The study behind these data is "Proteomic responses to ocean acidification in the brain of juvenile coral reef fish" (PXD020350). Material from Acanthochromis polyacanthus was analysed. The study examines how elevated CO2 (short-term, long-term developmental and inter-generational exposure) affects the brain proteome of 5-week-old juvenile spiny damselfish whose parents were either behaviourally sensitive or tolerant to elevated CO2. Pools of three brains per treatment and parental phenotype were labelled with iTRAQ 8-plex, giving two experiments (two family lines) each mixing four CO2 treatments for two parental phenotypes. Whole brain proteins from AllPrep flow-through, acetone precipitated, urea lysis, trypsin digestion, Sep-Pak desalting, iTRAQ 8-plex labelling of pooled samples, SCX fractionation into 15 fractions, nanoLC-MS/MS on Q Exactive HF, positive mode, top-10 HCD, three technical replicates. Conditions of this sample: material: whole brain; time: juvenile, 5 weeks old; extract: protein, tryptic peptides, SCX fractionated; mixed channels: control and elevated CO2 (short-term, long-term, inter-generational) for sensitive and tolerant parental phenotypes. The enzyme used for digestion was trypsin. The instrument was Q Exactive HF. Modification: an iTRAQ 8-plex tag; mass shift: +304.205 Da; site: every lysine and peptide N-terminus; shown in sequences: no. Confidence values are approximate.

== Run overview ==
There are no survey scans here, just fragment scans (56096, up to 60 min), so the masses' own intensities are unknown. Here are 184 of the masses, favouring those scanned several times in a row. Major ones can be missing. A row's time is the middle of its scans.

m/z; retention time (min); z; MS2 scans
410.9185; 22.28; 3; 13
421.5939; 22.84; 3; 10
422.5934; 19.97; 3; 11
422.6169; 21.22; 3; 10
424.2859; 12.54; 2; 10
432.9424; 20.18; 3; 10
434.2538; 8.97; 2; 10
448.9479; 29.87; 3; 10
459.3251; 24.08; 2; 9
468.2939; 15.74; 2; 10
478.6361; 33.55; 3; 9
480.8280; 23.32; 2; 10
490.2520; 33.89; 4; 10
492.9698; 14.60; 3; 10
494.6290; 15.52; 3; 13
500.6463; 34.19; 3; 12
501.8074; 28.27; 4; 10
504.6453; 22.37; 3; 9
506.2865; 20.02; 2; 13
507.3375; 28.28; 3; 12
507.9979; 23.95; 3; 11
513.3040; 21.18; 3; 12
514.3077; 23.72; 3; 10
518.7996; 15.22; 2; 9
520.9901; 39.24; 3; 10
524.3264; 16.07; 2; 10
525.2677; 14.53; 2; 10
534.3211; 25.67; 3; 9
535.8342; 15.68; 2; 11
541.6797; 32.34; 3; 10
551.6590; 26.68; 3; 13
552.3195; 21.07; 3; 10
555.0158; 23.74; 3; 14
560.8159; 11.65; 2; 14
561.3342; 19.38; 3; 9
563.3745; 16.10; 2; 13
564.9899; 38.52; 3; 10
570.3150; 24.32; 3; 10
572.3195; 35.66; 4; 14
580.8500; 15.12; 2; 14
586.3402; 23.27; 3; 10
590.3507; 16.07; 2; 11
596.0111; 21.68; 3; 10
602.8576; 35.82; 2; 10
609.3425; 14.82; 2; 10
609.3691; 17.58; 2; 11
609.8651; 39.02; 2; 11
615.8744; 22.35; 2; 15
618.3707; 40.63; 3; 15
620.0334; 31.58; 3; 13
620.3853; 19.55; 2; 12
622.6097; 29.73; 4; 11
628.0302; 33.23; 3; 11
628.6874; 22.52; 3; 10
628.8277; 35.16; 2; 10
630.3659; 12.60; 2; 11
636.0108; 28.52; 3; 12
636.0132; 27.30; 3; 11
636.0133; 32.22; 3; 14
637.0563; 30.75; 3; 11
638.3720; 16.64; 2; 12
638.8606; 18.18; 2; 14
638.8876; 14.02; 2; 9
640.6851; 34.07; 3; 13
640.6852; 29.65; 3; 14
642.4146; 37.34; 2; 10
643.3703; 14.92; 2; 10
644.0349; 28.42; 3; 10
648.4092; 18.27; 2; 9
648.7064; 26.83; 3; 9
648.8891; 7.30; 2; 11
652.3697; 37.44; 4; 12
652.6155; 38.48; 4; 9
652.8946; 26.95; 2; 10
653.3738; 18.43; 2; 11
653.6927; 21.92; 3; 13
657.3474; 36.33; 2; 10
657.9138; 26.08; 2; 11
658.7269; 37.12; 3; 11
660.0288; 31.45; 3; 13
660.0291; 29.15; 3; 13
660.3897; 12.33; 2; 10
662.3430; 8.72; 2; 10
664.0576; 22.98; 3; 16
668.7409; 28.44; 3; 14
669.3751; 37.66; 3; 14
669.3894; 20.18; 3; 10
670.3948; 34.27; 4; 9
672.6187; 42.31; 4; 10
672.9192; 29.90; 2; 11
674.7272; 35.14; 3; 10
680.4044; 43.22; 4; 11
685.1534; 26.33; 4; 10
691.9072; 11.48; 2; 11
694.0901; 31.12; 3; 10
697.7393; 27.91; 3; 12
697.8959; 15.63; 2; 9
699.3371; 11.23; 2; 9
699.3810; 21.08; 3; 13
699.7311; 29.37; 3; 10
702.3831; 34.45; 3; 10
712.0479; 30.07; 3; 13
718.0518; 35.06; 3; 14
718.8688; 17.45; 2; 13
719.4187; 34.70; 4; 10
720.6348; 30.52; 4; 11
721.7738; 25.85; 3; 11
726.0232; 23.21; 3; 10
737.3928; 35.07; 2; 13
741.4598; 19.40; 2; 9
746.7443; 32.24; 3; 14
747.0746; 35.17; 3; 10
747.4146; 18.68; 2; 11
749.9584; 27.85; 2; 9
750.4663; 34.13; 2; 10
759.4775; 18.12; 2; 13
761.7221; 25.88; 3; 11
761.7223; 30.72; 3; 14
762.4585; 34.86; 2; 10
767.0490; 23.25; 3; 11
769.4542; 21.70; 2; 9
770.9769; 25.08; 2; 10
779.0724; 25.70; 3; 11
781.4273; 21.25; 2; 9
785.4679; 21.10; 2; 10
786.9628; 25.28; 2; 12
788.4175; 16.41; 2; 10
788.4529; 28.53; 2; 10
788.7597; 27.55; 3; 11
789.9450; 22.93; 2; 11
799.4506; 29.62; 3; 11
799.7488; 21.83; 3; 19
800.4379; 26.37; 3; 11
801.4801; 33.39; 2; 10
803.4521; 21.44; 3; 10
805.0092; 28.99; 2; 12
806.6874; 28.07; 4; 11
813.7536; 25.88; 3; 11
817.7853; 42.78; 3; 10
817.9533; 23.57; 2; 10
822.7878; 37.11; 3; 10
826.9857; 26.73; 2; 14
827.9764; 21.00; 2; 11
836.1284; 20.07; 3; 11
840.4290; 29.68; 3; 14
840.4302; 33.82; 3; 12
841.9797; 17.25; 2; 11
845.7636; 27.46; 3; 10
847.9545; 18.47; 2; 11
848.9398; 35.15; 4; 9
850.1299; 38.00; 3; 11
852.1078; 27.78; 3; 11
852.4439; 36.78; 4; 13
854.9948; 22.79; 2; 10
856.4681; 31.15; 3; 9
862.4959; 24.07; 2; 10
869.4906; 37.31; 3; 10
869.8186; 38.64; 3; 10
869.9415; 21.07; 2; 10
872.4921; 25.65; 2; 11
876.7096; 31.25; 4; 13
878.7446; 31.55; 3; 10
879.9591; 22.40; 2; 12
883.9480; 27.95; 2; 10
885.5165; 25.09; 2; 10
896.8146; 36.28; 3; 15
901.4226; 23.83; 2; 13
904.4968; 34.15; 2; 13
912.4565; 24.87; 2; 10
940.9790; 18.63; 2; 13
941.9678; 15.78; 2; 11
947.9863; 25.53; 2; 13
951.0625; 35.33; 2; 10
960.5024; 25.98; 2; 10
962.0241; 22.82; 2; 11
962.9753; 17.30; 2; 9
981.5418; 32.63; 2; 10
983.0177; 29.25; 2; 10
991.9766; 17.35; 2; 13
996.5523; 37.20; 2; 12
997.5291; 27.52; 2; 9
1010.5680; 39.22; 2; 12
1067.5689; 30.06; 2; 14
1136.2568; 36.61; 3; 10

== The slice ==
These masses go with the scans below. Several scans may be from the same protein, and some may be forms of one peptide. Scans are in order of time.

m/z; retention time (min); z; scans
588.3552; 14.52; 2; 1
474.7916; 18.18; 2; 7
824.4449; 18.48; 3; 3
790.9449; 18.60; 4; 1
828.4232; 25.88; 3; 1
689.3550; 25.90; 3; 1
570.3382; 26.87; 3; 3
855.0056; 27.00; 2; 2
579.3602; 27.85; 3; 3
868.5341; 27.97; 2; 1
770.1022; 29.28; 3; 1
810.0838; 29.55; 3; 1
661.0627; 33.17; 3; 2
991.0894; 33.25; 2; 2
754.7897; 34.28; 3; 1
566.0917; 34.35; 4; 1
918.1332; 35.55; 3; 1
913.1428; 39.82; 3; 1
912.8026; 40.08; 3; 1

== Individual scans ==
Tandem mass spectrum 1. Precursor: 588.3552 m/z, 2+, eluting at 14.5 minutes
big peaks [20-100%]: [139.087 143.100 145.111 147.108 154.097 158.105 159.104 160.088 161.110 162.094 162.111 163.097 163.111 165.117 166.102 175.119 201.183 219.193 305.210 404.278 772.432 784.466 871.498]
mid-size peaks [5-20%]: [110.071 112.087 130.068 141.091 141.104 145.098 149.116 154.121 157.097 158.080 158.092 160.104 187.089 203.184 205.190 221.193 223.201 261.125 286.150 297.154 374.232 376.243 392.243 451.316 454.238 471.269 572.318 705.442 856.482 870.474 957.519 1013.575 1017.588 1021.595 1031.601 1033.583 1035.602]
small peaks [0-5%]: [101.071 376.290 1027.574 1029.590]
Ion assignments: 101.07 [Imm-Q] | 112.09 [Imm-R-NH3] | 158.09 [y(1)-NH3] | 175.12 [y(1)] | 286.15 [y(2)-NH3] | 305.21 [whole tag] | 376.29 [a(1)] | 404.28 [b(1)] | 454.24 [y(4)-NH3] | 471.27 [y(4)] | 572.32 [y(5)] | 705.44 [b(4)] | 772.43 [y(7)]
Assignment: VSITPAQR [favoured, 65%] / something else [outside chance, 35%]

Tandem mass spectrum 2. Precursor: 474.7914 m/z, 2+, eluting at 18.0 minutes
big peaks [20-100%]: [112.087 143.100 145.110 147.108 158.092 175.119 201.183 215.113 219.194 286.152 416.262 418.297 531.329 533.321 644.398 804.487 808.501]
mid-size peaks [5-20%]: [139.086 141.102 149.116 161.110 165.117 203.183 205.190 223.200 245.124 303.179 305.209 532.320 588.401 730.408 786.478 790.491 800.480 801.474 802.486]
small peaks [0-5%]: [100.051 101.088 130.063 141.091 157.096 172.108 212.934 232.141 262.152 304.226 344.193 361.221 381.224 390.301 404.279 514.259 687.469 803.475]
Ion assignments: none made
Assignment: unknown

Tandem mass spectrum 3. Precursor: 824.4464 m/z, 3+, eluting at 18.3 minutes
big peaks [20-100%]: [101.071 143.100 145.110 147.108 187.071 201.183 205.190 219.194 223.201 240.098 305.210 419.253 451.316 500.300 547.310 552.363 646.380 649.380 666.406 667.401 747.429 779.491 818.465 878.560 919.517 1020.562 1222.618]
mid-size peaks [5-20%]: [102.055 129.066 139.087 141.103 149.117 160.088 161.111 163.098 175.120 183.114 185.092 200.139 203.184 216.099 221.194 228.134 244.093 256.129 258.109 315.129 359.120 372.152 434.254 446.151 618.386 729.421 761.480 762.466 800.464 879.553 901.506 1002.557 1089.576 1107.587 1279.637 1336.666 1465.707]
Ion assignments: 101.07 [Imm-Q] | 102.06 [Imm-E] | 187.07 [internal GE] | 200.14 [internal QV-CO] | 216.10 [internal NT] | 228.13 [internal QV] | 240.10 [internal EQ-H2O] | 244.09 [internal GGE] | 258.11 [internal EQ] | 305.21 [whole tag] | 315.13 [internal GEQ] | 359.12 [internal DGGE] | 372.15 [internal GGEQ] | 419.25 [b(1)] | 451.32 [y(1)] | 547.31 [b(2)] | 552.36 [y(2)] | 618.39 [a(3)] | 646.38 [b(3)] | 649.38 [y(3)-NH3] | 666.41 [y(3)] | 729.42 [b(4)-H2O] | 747.43 [b(4)] | 761.48 [y(4)-H2O] | 762.47 [y(4)-NH3] | 779.49 [y(4)] | 800.46 [b(5)-H2O] | 818.47 [b(5)] | 878.56 [y(5)] | 901.51 [b(6)-H2O] | 919.52 [b(6)] | 1002.56 [b(7)-H2O] | 1020.56 [b(7)] | 1089.58 [b(8)-H2O] | 1107.59 [b(8)] | 1222.62 [b(9)] | 1279.64 [b(10)] | 1336.67 [b(11)] | 1465.71 [b(12)]
Assignment: NQVTATTSDGGEQVINTK [secure, 99%]

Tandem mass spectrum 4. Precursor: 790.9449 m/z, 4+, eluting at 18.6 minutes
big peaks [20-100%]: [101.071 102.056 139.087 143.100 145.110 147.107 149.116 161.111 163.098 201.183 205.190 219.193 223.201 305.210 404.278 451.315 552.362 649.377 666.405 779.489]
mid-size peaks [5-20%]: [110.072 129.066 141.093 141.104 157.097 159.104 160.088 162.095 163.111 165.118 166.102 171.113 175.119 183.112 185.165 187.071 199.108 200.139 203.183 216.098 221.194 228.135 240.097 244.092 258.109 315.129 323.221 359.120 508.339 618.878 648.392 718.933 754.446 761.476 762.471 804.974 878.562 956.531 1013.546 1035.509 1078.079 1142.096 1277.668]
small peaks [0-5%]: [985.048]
Against scan 3, this peptide measures about 689.43 Da heavier. Recurring here: that scan's y(1), y(2), y(3), y(4) and y(5).
Ion assignments: 101.07 [Imm-Q] | 102.06 [Imm-E] | 244.09 [internal GGE] | 305.21 [whole tag] | 315.13 [internal GEQ] | 359.12 [internal DGGE] | 404.28 [b(1)] | 451.32 [y(1)] | 552.36 [y(2)] | 618.88 [b(6) 2+] | 648.39 [y(3)-H2O] | 649.38 [y(3)-NH3] | 666.41 [y(3)] | 718.93 [b(8) 2+] | 754.45 [b(9) 2+] | 761.48 [y(4)-H2O] | 762.47 [y(4)-NH3] | 779.49 [y(4)] | 804.97 [b(10) 2+] | 878.56 [y(5)] | 956.53 [b(13) 2+] | 985.05 [b(14) 2+] | 1013.55 [b(15) 2+] | 1078.08 [b(16) 2+] | 1142.10 [b(17) 2+]
Assignment: VTGKNQVTATTSDGGEQVINTK [secure, 99%]

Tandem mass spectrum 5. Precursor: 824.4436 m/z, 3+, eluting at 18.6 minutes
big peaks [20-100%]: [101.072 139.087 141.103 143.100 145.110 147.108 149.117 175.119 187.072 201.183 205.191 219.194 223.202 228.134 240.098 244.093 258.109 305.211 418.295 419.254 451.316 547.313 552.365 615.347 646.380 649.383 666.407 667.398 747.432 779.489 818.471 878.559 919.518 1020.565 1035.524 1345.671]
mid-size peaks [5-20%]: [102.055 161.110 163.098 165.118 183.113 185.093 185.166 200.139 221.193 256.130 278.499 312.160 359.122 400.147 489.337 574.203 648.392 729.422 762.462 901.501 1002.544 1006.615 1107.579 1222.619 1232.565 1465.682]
Same precursor as scan 3 and at about the same time. The peaks in common include that scan's b(7), b(8), b(9), y(1), y(2), y(3), y(4) and y(5).
Ion assignments: 101.07 [Imm-Q] | 102.06 [Imm-E] | 187.07 [internal GE] | 200.14 [internal QV-CO] | 228.13 [internal QV] | 240.10 [internal EQ-H2O] | 244.09 [internal GGE] | 258.11 [internal EQ] | 305.21 [whole tag] | 419.25 [b(1)] | 451.32 [y(1)] | 547.31 [b(2)] | 552.37 [y(2)] | 646.38 [b(3)] | 648.39 [y(3)-H2O] | 649.38 [y(3)-NH3] | 666.41 [y(3)] | 729.42 [b(4)-H2O] | 747.43 [b(4)] | 762.46 [y(4)-NH3] | 779.49 [y(4)] | 818.47 [b(5)] | 878.56 [y(5)] | 901.50 [b(6)-H2O] | 919.52 [b(6)] | 1002.54 [b(7)-H2O] | 1006.62 [y(6)] | 1020.57 [b(7)] | 1107.58 [b(8)] | 1222.62 [b(9)]
Assignment: NQVTATTSDGGEQVINTK [secure, 99%]

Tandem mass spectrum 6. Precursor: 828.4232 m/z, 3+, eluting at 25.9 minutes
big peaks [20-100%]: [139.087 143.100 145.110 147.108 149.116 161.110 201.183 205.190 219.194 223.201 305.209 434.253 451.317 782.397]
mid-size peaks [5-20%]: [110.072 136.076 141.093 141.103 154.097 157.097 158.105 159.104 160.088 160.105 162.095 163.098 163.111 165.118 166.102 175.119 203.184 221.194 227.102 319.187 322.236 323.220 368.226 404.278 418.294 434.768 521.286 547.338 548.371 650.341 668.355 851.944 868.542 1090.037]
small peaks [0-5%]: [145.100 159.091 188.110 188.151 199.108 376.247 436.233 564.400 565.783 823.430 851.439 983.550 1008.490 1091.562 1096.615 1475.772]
Ion assignments: 136.08 [Imm-Y] | 175.12 [y(1)] | 305.21 [whole tag] | 434.25 [b(1)] | 434.77 [y(4) 2+] | 436.23 [y(3)] | 521.29 [b(2)] | 650.34 [b(3)-H2O] | 668.36 [b(3)] | 782.40 [b(4)] | 851.44 [y(11) 2+] | 851.94 [y(11) 2+ isotope] | 983.55 [y(5)] | 1008.49 [b(6)] | 1475.77 [y(9)]
Assignment: ESFNPESYELDKNFR [secure, 99%]

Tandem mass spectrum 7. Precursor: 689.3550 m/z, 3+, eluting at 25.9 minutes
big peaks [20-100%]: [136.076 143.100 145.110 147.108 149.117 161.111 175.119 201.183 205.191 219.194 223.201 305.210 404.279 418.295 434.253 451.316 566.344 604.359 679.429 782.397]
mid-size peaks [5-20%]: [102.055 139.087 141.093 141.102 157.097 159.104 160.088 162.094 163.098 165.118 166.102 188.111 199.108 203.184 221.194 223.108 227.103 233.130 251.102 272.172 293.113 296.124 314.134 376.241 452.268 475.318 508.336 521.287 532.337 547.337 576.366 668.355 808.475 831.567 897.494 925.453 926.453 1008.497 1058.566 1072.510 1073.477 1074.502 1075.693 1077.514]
Compared with scan 6, this peptide measures about 417.20 Da lighter. Shared peaks include that scan's b(1), b(2), b(3), b(4) and b(6). Moved by the same mass: scan 6's y(5) to 566.34 (y(2) here), y(9) to 1058.57 (y(6) here).
Ion assignments: 102.06 [Imm-E] | 136.08 [Imm-Y] | 296.12 [internal PES-H2O] | 305.21 [whole tag] | 314.13 [internal PES] | 434.25 [b(1)] | 451.32 [y(1)] | 521.29 [b(2)] | 566.34 [y(2)] | 668.36 [b(3)] | 679.43 [y(3)] | 782.40 [b(4)] | 808.48 [y(4)] | 1008.50 [b(6)] | 1058.57 [y(6)] | 1077.51 [b(7)-H2O]
Assignment: ESFNPESYELDK [secure, 99%]

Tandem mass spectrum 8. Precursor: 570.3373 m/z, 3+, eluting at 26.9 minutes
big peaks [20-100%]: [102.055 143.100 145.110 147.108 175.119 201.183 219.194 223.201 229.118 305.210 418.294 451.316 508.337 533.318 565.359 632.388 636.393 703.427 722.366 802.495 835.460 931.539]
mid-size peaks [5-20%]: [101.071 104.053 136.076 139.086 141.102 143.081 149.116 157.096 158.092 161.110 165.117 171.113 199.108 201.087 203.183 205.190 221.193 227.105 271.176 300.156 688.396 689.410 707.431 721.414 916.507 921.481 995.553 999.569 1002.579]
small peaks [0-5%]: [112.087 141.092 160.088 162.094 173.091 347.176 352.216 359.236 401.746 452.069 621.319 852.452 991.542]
Ion assignments: 102.06 [Imm-E] | 300.16 [internal AVE] | 305.21 [whole tag] | 418.29 [b(1)] | 451.32 [y(1)] | 508.34 [y(2)] | 533.32 [b(2)] | 565.36 [y(3)] | 632.39 [b(3)] | 636.39 [y(4)] | 703.43 [b(4)] | 707.43 [y(5)] | 802.50 [b(5)] | 931.54 [b(6)] | 1002.58 [b(7)]
Assignment: IDVAVEAAAGGK [secure, 99%]

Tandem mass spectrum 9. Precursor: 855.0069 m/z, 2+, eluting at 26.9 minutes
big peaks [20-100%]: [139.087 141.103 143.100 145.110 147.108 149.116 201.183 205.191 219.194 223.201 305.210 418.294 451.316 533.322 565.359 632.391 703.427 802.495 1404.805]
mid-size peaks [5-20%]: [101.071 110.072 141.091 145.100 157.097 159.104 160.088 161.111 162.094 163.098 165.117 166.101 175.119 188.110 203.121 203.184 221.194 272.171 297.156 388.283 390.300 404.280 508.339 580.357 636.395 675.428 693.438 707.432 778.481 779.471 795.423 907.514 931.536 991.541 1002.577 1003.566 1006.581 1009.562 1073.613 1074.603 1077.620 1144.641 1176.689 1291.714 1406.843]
Same neutral mass as scan 8, at another charge and at about the same time. Recurring here: scan 8's b(5), b(6), b(7), y(1), y(2), y(3), y(4) and y(5).
Ion assignments: 305.21 [whole tag] | 390.30 [a(1)] | 418.29 [b(1)] | 451.32 [y(1)] | 508.34 [y(2)] | 533.32 [b(2)] | 565.36 [y(3)] | 632.39 [b(3)] | 636.40 [y(4)] | 675.43 [a(4)] | 703.43 [b(4)] | 707.43 [y(5)] | 802.50 [b(5)] | 907.51 [y(7)] | 931.54 [b(6)] | 1002.58 [b(7)] | 1006.58 [y(8)] | 1073.61 [b(8)] | 1077.62 [y(9)] | 1144.64 [b(9)] | 1176.69 [y(10)] | 1291.71 [y(11)]
Assignment: IDVAVEAAAGGK [secure, 99%]

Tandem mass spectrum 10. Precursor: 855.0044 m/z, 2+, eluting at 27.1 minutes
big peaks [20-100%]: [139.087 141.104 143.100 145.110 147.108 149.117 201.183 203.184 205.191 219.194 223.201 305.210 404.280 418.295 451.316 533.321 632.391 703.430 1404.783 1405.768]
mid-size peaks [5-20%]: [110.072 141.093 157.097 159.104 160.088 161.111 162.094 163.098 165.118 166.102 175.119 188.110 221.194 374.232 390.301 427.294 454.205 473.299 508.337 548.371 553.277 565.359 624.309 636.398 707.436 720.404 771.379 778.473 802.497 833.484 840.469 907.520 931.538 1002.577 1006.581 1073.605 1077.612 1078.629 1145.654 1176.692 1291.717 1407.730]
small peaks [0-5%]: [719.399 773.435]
Same neutral mass as scan 8, in a different charge state and at about the same time. Shared peaks include scan 8's b(5), b(6), b(7), y(1), y(2), y(3), y(4) and y(5).
Ion assignments: 305.21 [whole tag] | 390.30 [a(1)] | 418.30 [b(1)] | 451.32 [y(1)] | 508.34 [y(2)] | 533.32 [b(2)] | 565.36 [y(3)] | 632.39 [b(3)] | 636.40 [y(4)] | 703.43 [b(4)] | 707.44 [y(5)] | 778.47 [y(6)] | 802.50 [b(5)] | 907.52 [y(7)] | 931.54 [b(6)] | 1002.58 [b(7)] | 1006.58 [y(8)] | 1073.61 [b(8)] | 1077.61 [y(9)] | 1176.69 [y(10)] | 1291.72 [y(11)]
Assignment: IDVAVEAAAGGK [secure, 99%]

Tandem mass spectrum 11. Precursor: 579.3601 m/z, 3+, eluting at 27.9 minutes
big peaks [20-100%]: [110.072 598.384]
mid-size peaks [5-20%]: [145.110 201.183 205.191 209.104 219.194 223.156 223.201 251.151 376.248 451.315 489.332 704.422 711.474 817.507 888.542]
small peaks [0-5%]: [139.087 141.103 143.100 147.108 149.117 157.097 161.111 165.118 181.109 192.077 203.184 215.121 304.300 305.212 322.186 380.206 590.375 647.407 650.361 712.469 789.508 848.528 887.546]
Ion assignments: 110.07 [Imm-H] | 181.11 [internal AH-CO] | 209.10 [internal AH] | 223.16 [internal HL-CO] | 251.15 [internal HL] | 305.21 [whole tag] | 322.19 [internal IAH] | 376.25 [b(1)] | 451.32 [y(1)] | 489.33 [b(2)] | 590.38 [b(3)] | 598.38 [y(2)] | 647.41 [b(4)] | 704.42 [b(5)] | 711.47 [y(3)] | 789.51 [a(6)] | 817.51 [b(6)] | 848.53 [y(4)] | 888.54 [b(7)]
Assignment: ALTGGIAHLFK [secure, 99%]

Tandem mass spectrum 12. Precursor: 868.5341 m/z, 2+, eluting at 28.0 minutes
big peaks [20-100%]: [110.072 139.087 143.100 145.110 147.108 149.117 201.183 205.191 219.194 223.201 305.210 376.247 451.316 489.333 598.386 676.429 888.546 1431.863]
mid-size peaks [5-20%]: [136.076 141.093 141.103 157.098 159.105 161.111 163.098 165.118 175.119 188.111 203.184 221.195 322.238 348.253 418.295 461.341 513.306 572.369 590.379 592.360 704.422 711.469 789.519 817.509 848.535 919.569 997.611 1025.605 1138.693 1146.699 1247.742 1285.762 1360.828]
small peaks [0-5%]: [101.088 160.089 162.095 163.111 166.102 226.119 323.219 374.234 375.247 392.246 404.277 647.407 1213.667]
The same neutral mass as scan 11, at another charge and at about the same time. Shared peaks include scan 11's b(4), b(5), b(6), b(7), y(1), y(2), y(3) and y(4).
Ion assignments: 110.07 [Imm-H] | 305.21 [whole tag] | 348.25 [a(1)] | 376.25 [b(1)] | 451.32 [y(1)] | 461.34 [a(2)] | 489.33 [b(2)] | 513.31 [b(8) 2+] | 572.37 [b(3)-H2O] | 590.38 [b(3)] | 598.39 [y(2)] | 647.41 [b(4)] | 676.43 [a(5)] | 704.42 [b(5)] | 711.47 [y(3)] | 789.52 [a(6)] | 817.51 [b(6)] | 848.54 [y(4)] | 888.55 [b(7)] | 919.57 [y(5)] | 997.61 [a(8)] | 1025.61 [b(8)] | 1138.69 [b(9)] | 1146.70 [y(8)] | 1247.74 [y(9)] | 1285.76 [b(10)] | 1360.83 [y(10)]
Assignment: ALTGGIAHLFK [secure, 99%]

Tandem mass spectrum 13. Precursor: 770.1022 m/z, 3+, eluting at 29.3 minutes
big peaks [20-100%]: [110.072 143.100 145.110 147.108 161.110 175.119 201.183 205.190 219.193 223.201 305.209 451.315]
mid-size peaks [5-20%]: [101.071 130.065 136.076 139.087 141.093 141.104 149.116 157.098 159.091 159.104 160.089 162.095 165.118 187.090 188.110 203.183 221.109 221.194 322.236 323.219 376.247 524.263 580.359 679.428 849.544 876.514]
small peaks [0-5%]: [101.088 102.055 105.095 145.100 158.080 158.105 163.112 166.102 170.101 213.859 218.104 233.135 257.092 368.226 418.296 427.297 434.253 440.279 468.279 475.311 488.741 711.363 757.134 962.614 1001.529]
Ion assignments: 101.07 [Imm-Q] | 102.06 [Imm-E] | 110.07 [Imm-H] | 136.08 [Imm-Y] | 159.09 [Imm-W] | 440.28 [a(1)] | 451.32 [y(1)] | 468.28 [b(1)] | 488.74 [b(6) 2+] | 524.26 [b(7) 2+] | 580.36 [y(2)] | 679.43 [y(3)] | 711.36 [b(4)] | 849.54 [y(5)] | 962.61 [y(6)]
Assignment: YGEGHQAWIIGIVEK [secure, 99%]

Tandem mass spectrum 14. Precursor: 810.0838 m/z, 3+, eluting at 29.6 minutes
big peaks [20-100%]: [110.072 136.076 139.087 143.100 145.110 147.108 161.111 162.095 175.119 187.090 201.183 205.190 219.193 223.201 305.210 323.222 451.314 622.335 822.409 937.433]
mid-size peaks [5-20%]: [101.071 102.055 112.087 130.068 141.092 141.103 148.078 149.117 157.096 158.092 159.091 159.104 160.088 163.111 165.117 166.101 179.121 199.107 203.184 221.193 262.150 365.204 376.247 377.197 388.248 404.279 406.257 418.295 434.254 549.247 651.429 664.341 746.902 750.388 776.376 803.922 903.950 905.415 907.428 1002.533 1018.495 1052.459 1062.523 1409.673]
Ion assignments: 101.07 [Imm-Q] | 102.06 [Imm-E] | 112.09 [Imm-R-NH3] | 158.09 [y(1)-NH3] | 175.12 [y(1)] | 305.21 [whole tag] | 406.26 [b(1)] | 622.34 [b(3)] | 664.34 [y(6)] | 750.39 [b(4)] | 803.92 [b(11) 2+] | 822.41 [y(8)] | 903.95 [y(16) 2+] | 937.43 [y(9)] | 1002.53 [b(6)-NH3] | 1052.46 [y(10)] | 1409.67 [y(13)]
Assignment: TTDQLRPFLDDSAGGFVER [secure, 99%]

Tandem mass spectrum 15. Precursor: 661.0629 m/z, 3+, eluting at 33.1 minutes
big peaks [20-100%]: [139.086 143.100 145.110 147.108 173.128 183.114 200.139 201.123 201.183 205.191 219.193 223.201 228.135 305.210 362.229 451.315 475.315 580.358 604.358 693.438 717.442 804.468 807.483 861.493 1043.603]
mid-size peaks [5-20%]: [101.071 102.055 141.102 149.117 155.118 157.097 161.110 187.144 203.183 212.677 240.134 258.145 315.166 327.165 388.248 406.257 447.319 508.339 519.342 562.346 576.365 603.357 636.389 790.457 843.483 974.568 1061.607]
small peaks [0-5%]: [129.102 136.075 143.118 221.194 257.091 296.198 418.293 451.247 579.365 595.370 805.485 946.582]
Ion assignments: 102.06 [Imm-E] | 173.13 [internal IS-CO] | 200.14 [internal LN-CO] | 201.12 [internal IS] | 228.14 [internal LN] | 240.13 [internal ISG-H2O] | 258.15 [internal ISG] | 305.21 [whole tag] | 315.17 [internal SLN] | 362.23 [b(1)] | 447.32 [a(2)] | 451.32 [y(1)] | 475.32 [b(2)] | 562.35 [y(2)-H2O] | 576.37 [a(3)] | 580.36 [y(2)] | 604.36 [b(3)] | 693.44 [y(3)] | 717.44 [b(4)] | 790.46 [y(4)-NH3] | 804.47 [b(5)] | 807.48 [y(4)] | 843.48 [b(6)-H2O] | 861.49 [b(6)] | 946.58 [a(7)] | 974.57 [b(7)] | 1043.60 [b(8)-H2O] | 1061.61 [b(8)]
Assignment: GIEISGLSLNLEK [secure, 99%]

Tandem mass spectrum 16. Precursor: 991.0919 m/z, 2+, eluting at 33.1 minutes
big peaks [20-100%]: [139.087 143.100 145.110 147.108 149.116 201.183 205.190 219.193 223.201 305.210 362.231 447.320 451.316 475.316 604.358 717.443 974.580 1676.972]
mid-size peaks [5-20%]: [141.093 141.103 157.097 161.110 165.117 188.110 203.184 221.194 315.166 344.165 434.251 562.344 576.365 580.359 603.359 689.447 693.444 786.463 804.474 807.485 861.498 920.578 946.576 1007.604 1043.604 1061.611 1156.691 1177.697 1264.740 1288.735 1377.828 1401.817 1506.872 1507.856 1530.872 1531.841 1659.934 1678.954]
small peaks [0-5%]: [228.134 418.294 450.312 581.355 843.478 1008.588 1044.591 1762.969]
The same neutral mass as scan 15, at another charge and at about the same time. Shared peaks include scan 15's b(5), b(6), b(7), b(8), y(1), y(2), y(3) and y(4).
Ion assignments: 228.13 [internal LN] | 305.21 [whole tag] | 315.17 [internal SLN] | 362.23 [b(1)] | 447.32 [a(2)] | 451.32 [y(1)] | 475.32 [b(2)] | 562.34 [y(2)-H2O] | 576.37 [a(3)] | 580.36 [y(2)] | 604.36 [b(3)] | 689.45 [a(4)] | 693.44 [y(3)] | 717.44 [b(4)] | 786.46 [b(5)-H2O] | 804.47 [b(5)] | 807.49 [y(4)] | 843.48 [b(6)-H2O] | 861.50 [b(6)] | 920.58 [y(5)] | 974.58 [b(7)] | 1007.60 [y(6)] | 1043.60 [b(8)-H2O] | 1061.61 [b(8)] | 1156.69 [b(9)-H2O] | 1177.70 [y(8)] | 1264.74 [y(9)] | 1288.74 [b(10)] | 1377.83 [y(10)] | 1401.82 [b(11)] | 1506.87 [y(11)] | 1530.87 [b(12)]
Assignment: GIEISGLSLNLEK [secure, 99%]

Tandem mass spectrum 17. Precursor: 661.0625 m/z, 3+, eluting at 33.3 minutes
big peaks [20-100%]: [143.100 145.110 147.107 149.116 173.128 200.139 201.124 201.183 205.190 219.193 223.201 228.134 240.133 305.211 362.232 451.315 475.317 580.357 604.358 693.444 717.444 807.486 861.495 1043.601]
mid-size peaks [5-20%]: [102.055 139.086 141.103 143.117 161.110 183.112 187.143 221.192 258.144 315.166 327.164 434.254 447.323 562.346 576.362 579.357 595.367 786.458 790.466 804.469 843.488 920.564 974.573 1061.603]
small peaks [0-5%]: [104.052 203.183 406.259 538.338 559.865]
Same precursor as scan 15 and at about the same time. Shared peaks include scan 15's b(5), b(6), b(7), b(8), y(1), y(2), y(3) and y(4).
Ion assignments: 102.06 [Imm-E] | 173.13 [internal IS-CO] | 183.11 [internal IS-H2O] | 200.14 [internal LN-CO] | 201.12 [internal IS] | 228.13 [internal LN] | 240.13 [internal ISG-H2O] | 258.14 [internal ISG] | 305.21 [whole tag] | 315.17 [internal SLN] | 362.23 [b(1)] | 447.32 [a(2)] | 451.32 [y(1)] | 475.32 [b(2)] | 562.35 [y(2)-H2O] | 576.36 [a(3)] | 580.36 [y(2)] | 604.36 [b(3)] | 693.44 [y(3)] | 717.44 [b(4)] | 786.46 [b(5)-H2O] | 790.47 [y(4)-NH3] | 804.47 [b(5)] | 807.49 [y(4)] | 843.49 [b(6)-H2O] | 861.50 [b(6)] | 920.56 [y(5)] | 974.57 [b(7)] | 1043.60 [b(8)-H2O] | 1061.60 [b(8)]
Assignment: GIEISGLSLNLEK [secure, 99%]

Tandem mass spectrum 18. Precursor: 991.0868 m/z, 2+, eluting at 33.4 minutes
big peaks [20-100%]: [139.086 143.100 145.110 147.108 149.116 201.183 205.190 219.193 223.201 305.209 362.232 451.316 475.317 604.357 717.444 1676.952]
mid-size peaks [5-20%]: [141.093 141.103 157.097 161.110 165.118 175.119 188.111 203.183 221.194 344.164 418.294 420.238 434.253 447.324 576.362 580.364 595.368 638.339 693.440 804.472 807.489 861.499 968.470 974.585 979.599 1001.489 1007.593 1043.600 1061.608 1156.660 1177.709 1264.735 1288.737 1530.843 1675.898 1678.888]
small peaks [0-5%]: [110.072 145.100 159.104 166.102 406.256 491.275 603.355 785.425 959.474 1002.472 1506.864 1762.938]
Same neutral mass as scan 17, in a different charge state and at about the same time. Recurring here: that scan's b(5), b(6), b(7), b(8), y(1), y(2), y(3) and y(4).
Ion assignments: 305.21 [whole tag] | 362.23 [b(1)] | 447.32 [a(2)] | 451.32 [y(1)] | 475.32 [b(2)] | 576.36 [a(3)] | 580.36 [y(2)] | 604.36 [b(3)] | 693.44 [y(3)] | 717.44 [b(4)] | 804.47 [b(5)] | 807.49 [y(4)] | 861.50 [b(6)] | 974.59 [b(7)] | 1007.59 [y(6)] | 1043.60 [b(8)-H2O] | 1061.61 [b(8)] | 1177.71 [y(8)] | 1264.74 [y(9)] | 1288.74 [b(10)] | 1506.86 [y(11)] | 1530.84 [b(12)]
Assignment: GIEISGLSLNLEK [secure, 99%]

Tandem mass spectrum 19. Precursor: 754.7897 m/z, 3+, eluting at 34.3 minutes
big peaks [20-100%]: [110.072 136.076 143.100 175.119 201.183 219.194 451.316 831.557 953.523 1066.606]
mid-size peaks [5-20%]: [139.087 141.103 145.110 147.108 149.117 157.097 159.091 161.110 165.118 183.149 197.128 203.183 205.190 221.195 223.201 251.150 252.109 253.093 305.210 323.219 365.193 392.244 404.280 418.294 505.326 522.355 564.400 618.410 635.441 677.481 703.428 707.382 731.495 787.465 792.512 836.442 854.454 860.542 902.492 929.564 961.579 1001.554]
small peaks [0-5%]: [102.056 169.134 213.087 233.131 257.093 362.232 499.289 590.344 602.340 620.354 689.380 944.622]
Ion assignments: 102.06 [Imm-E] | 110.07 [Imm-H] | 305.21 [whole tag] | 365.19 [internal IHN] | 392.24 [b(1)] | 451.32 [y(1)] | 505.33 [y(2)-NH3] | 522.36 [y(2)] | 602.34 [b(8) 2+] | 618.41 [y(3)-NH3] | 620.35 [b(3)] | 635.44 [y(3)] | 689.38 [b(4)-H2O] | 707.38 [b(4)] | 831.56 [y(5)] | 836.44 [b(5)-H2O] | 854.45 [b(5)] | 953.52 [b(6)] | 1066.61 [b(7)]
Assignment: SEVSFVIHNLPVLAK picked at isotope +1 [secure, 98%]

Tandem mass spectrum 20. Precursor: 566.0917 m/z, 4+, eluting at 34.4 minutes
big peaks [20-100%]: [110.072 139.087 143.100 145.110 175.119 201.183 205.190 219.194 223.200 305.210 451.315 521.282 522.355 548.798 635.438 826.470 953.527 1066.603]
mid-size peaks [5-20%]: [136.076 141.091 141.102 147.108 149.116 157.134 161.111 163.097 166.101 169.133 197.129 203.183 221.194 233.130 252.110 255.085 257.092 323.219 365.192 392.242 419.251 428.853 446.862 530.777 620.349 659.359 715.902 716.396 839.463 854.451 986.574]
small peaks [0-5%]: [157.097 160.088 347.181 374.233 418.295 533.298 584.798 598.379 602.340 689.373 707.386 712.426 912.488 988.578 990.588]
Ion assignments: 110.07 [Imm-H] | 305.21 [whole tag] | 365.19 [internal IHN] | 392.24 [b(1)] | 451.32 [y(1)] | 521.28 [b(2)] | 522.36 [y(2)] | 598.38 [y(8) 2+] | 602.34 [b(8) 2+] | 620.35 [b(3)] | 635.44 [y(3)] | 659.36 [b(9) 2+] | 689.37 [b(4)-H2O] | 707.39 [b(4)] | 715.90 [b(10) 2+] | 854.45 [b(5)] | 953.53 [b(6)] | 1066.60 [b(7)]
Assignment: SEVSFVIHNLPVLAK [secure, 99%]

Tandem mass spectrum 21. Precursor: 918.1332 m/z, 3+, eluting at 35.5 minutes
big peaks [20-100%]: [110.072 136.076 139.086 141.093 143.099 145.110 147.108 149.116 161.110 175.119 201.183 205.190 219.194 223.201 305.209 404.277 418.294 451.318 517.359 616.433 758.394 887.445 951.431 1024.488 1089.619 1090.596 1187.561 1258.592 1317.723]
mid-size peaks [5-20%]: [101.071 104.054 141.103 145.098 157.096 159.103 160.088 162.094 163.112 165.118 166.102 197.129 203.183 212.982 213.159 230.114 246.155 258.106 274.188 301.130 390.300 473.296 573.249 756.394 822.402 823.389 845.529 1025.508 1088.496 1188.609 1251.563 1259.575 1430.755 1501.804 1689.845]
Ion assignments: 101.07 [Imm-Q] | 104.05 [Imm-M] | 110.07 [Imm-H] | 136.08 [Imm-Y] | 175.12 [y(1)] | 246.16 [y(2)] | 390.30 [a(1)] | 418.29 [b(1)] | 517.36 [b(2)] | 616.43 [b(3)] | 758.39 [y(7)-CH4SO] | 822.40 [y(7)] | 823.39 [y(14)-H2O 2+] | 845.53 [b(5)] | 887.45 [y(8)-CH4SO] | 951.43 [y(8)] | 1088.50 [y(9)] | 1089.62 [b(7)] | 1187.56 [y(10)-CH4SO] | 1188.61 [b(18) 2+] | 1251.56 [y(10)] | 1258.59 [y(11)-CH4SO] | 1317.72 [b(9)]
Assignment: LVVTQEDVELAYHEAM[+15.9949]INMAR [favoured, 80%] / LVVTQEDVELAYHEAMINM[+15.9949]AR [outside chance, 20%]
These differ only in where the modification sits.

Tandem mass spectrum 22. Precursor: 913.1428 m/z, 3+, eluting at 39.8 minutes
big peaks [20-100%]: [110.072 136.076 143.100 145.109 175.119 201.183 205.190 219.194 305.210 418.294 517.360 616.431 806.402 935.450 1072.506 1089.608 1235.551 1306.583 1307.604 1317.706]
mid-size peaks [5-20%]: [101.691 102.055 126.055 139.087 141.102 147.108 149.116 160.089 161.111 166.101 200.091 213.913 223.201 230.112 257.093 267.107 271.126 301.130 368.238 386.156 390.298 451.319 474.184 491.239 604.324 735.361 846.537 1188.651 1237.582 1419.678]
Ion assignments: 102.06 [Imm-E] | 110.07 [Imm-H] | 136.08 [Imm-Y] | 175.12 [y(1)] | 230.11 [internal TQ] | 267.11 [internal HE] | 301.13 [internal YH] | 305.21 [whole tag] | 390.30 [a(1)] | 418.29 [b(1)] | 474.18 [internal TQED] | 491.24 [y(4)] | 517.36 [b(2)] | 604.32 [y(5)] | 616.43 [b(3)] | 735.36 [y(6)] | 806.40 [y(7)] | 935.45 [y(8)] | 1072.51 [y(9)] | 1089.61 [b(7)] | 1235.55 [y(10)] | 1306.58 [y(11)] | 1317.71 [b(9)] | 1419.68 [y(12)]
Assignment: LVVTQEDVELAYHEAMINMAR picked at isotope +1 [secure, 99%]

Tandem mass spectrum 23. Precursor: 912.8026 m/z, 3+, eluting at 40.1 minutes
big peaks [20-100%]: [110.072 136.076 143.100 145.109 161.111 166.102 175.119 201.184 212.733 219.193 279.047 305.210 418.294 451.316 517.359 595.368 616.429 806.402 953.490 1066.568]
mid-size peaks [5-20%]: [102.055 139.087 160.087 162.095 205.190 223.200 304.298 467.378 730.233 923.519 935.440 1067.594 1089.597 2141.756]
Ion assignments: 102.06 [Imm-E] | 110.07 [Imm-H] | 136.08 [Imm-Y] | 175.12 [y(1)] | 305.21 [whole tag] | 418.29 [b(1)] | 517.36 [b(2)] | 616.43 [b(3)] | 806.40 [y(7)] | 935.44 [y(8)] | 1089.60 [b(7)]
Assignment: LVVTQEDVELAYHEAMINMAR [probable, 90%]

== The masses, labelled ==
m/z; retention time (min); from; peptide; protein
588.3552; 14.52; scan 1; VSITPAQR (uncertain); U4/U6 small nuclear ribonucleoprotein Prp3 (A0A3Q1F4Z8), if the peptide is right
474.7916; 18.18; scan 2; unknown; -
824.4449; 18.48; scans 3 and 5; NQVTATTSDGGEQVINTK; Dihydrolipoyl dehydrogenase (A0A3Q1EKF1)
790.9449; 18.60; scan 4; VTGKNQVTATTSDGGEQVINTK; Dihydrolipoyl dehydrogenase (A0A3Q1EKF1)
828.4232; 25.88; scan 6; ESFNPESYELDKNFR; Selenide, water dikinase 1 (A0A3Q1FVN2)
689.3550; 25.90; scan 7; ESFNPESYELDK; Selenide, water dikinase 1 (A0A3Q1FVN2)
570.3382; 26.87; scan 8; IDVAVEAAAGGK; Dihydrolipoyl dehydrogenase (A0A3Q1EKF1)
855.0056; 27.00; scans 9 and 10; IDVAVEAAAGGK; Dihydrolipoyl dehydrogenase (A0A3Q1EKF1)
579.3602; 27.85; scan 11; ALTGGIAHLFK; Dihydrolipoyl dehydrogenase (A0A3Q1EKF1)
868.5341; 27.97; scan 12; ALTGGIAHLFK; Dihydrolipoyl dehydrogenase (A0A3Q1EKF1)
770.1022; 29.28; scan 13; YGEGHQAWIIGIVEK; Selenide, water dikinase 1 (A0A3Q1FVN2)
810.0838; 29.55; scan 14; TTDQLRPFLDDSAGGFVER; U4/U6 small nuclear ribonucleoprotein Prp3 (A0A3Q1F4Z8)
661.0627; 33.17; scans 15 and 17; GIEISGLSLNLEK; Dihydrolipoyl dehydrogenase (A0A3Q1EKF1)
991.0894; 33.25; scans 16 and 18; GIEISGLSLNLEK; Dihydrolipoyl dehydrogenase (A0A3Q1EKF1)
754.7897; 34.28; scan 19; SEVSFVIHNLPVLAK picked at isotope +1; Selenide, water dikinase 1 (A0A3Q1FVN2)
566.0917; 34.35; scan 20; SEVSFVIHNLPVLAK; Selenide, water dikinase 1 (A0A3Q1FVN2)
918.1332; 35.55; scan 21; LVVTQEDVELAYHEAM[+15.9949]INMAR (site uncertain); Selenide, water dikinase 1 (A0A3Q1FVN2)
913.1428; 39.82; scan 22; LVVTQEDVELAYHEAMINMAR picked at isotope +1; Selenide, water dikinase 1 (A0A3Q1FVN2)
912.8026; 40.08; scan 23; LVVTQEDVELAYHEAMINMAR; Selenide, water dikinase 1 (A0A3Q1FVN2)

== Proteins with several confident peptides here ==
- Scans 3, 4, 5, 8, 9, 10, 11, 12, 15, 16, 17 and 18: 5 peptides of Dihydrolipoyl dehydrogenase (A0A3Q1EKF1). These scans cover residues 109-121, 132-142, 155-176 and 288-299 of its 563 residues.
- Scans 6, 7, 13, 19, 20, 21, 22 and 23: 5 peptides of Selenide, water dikinase 1 (A0A3Q1FVN2). These scans cover residues 5-19, 226-246, 284-298 and 345-359 of its 392 residues.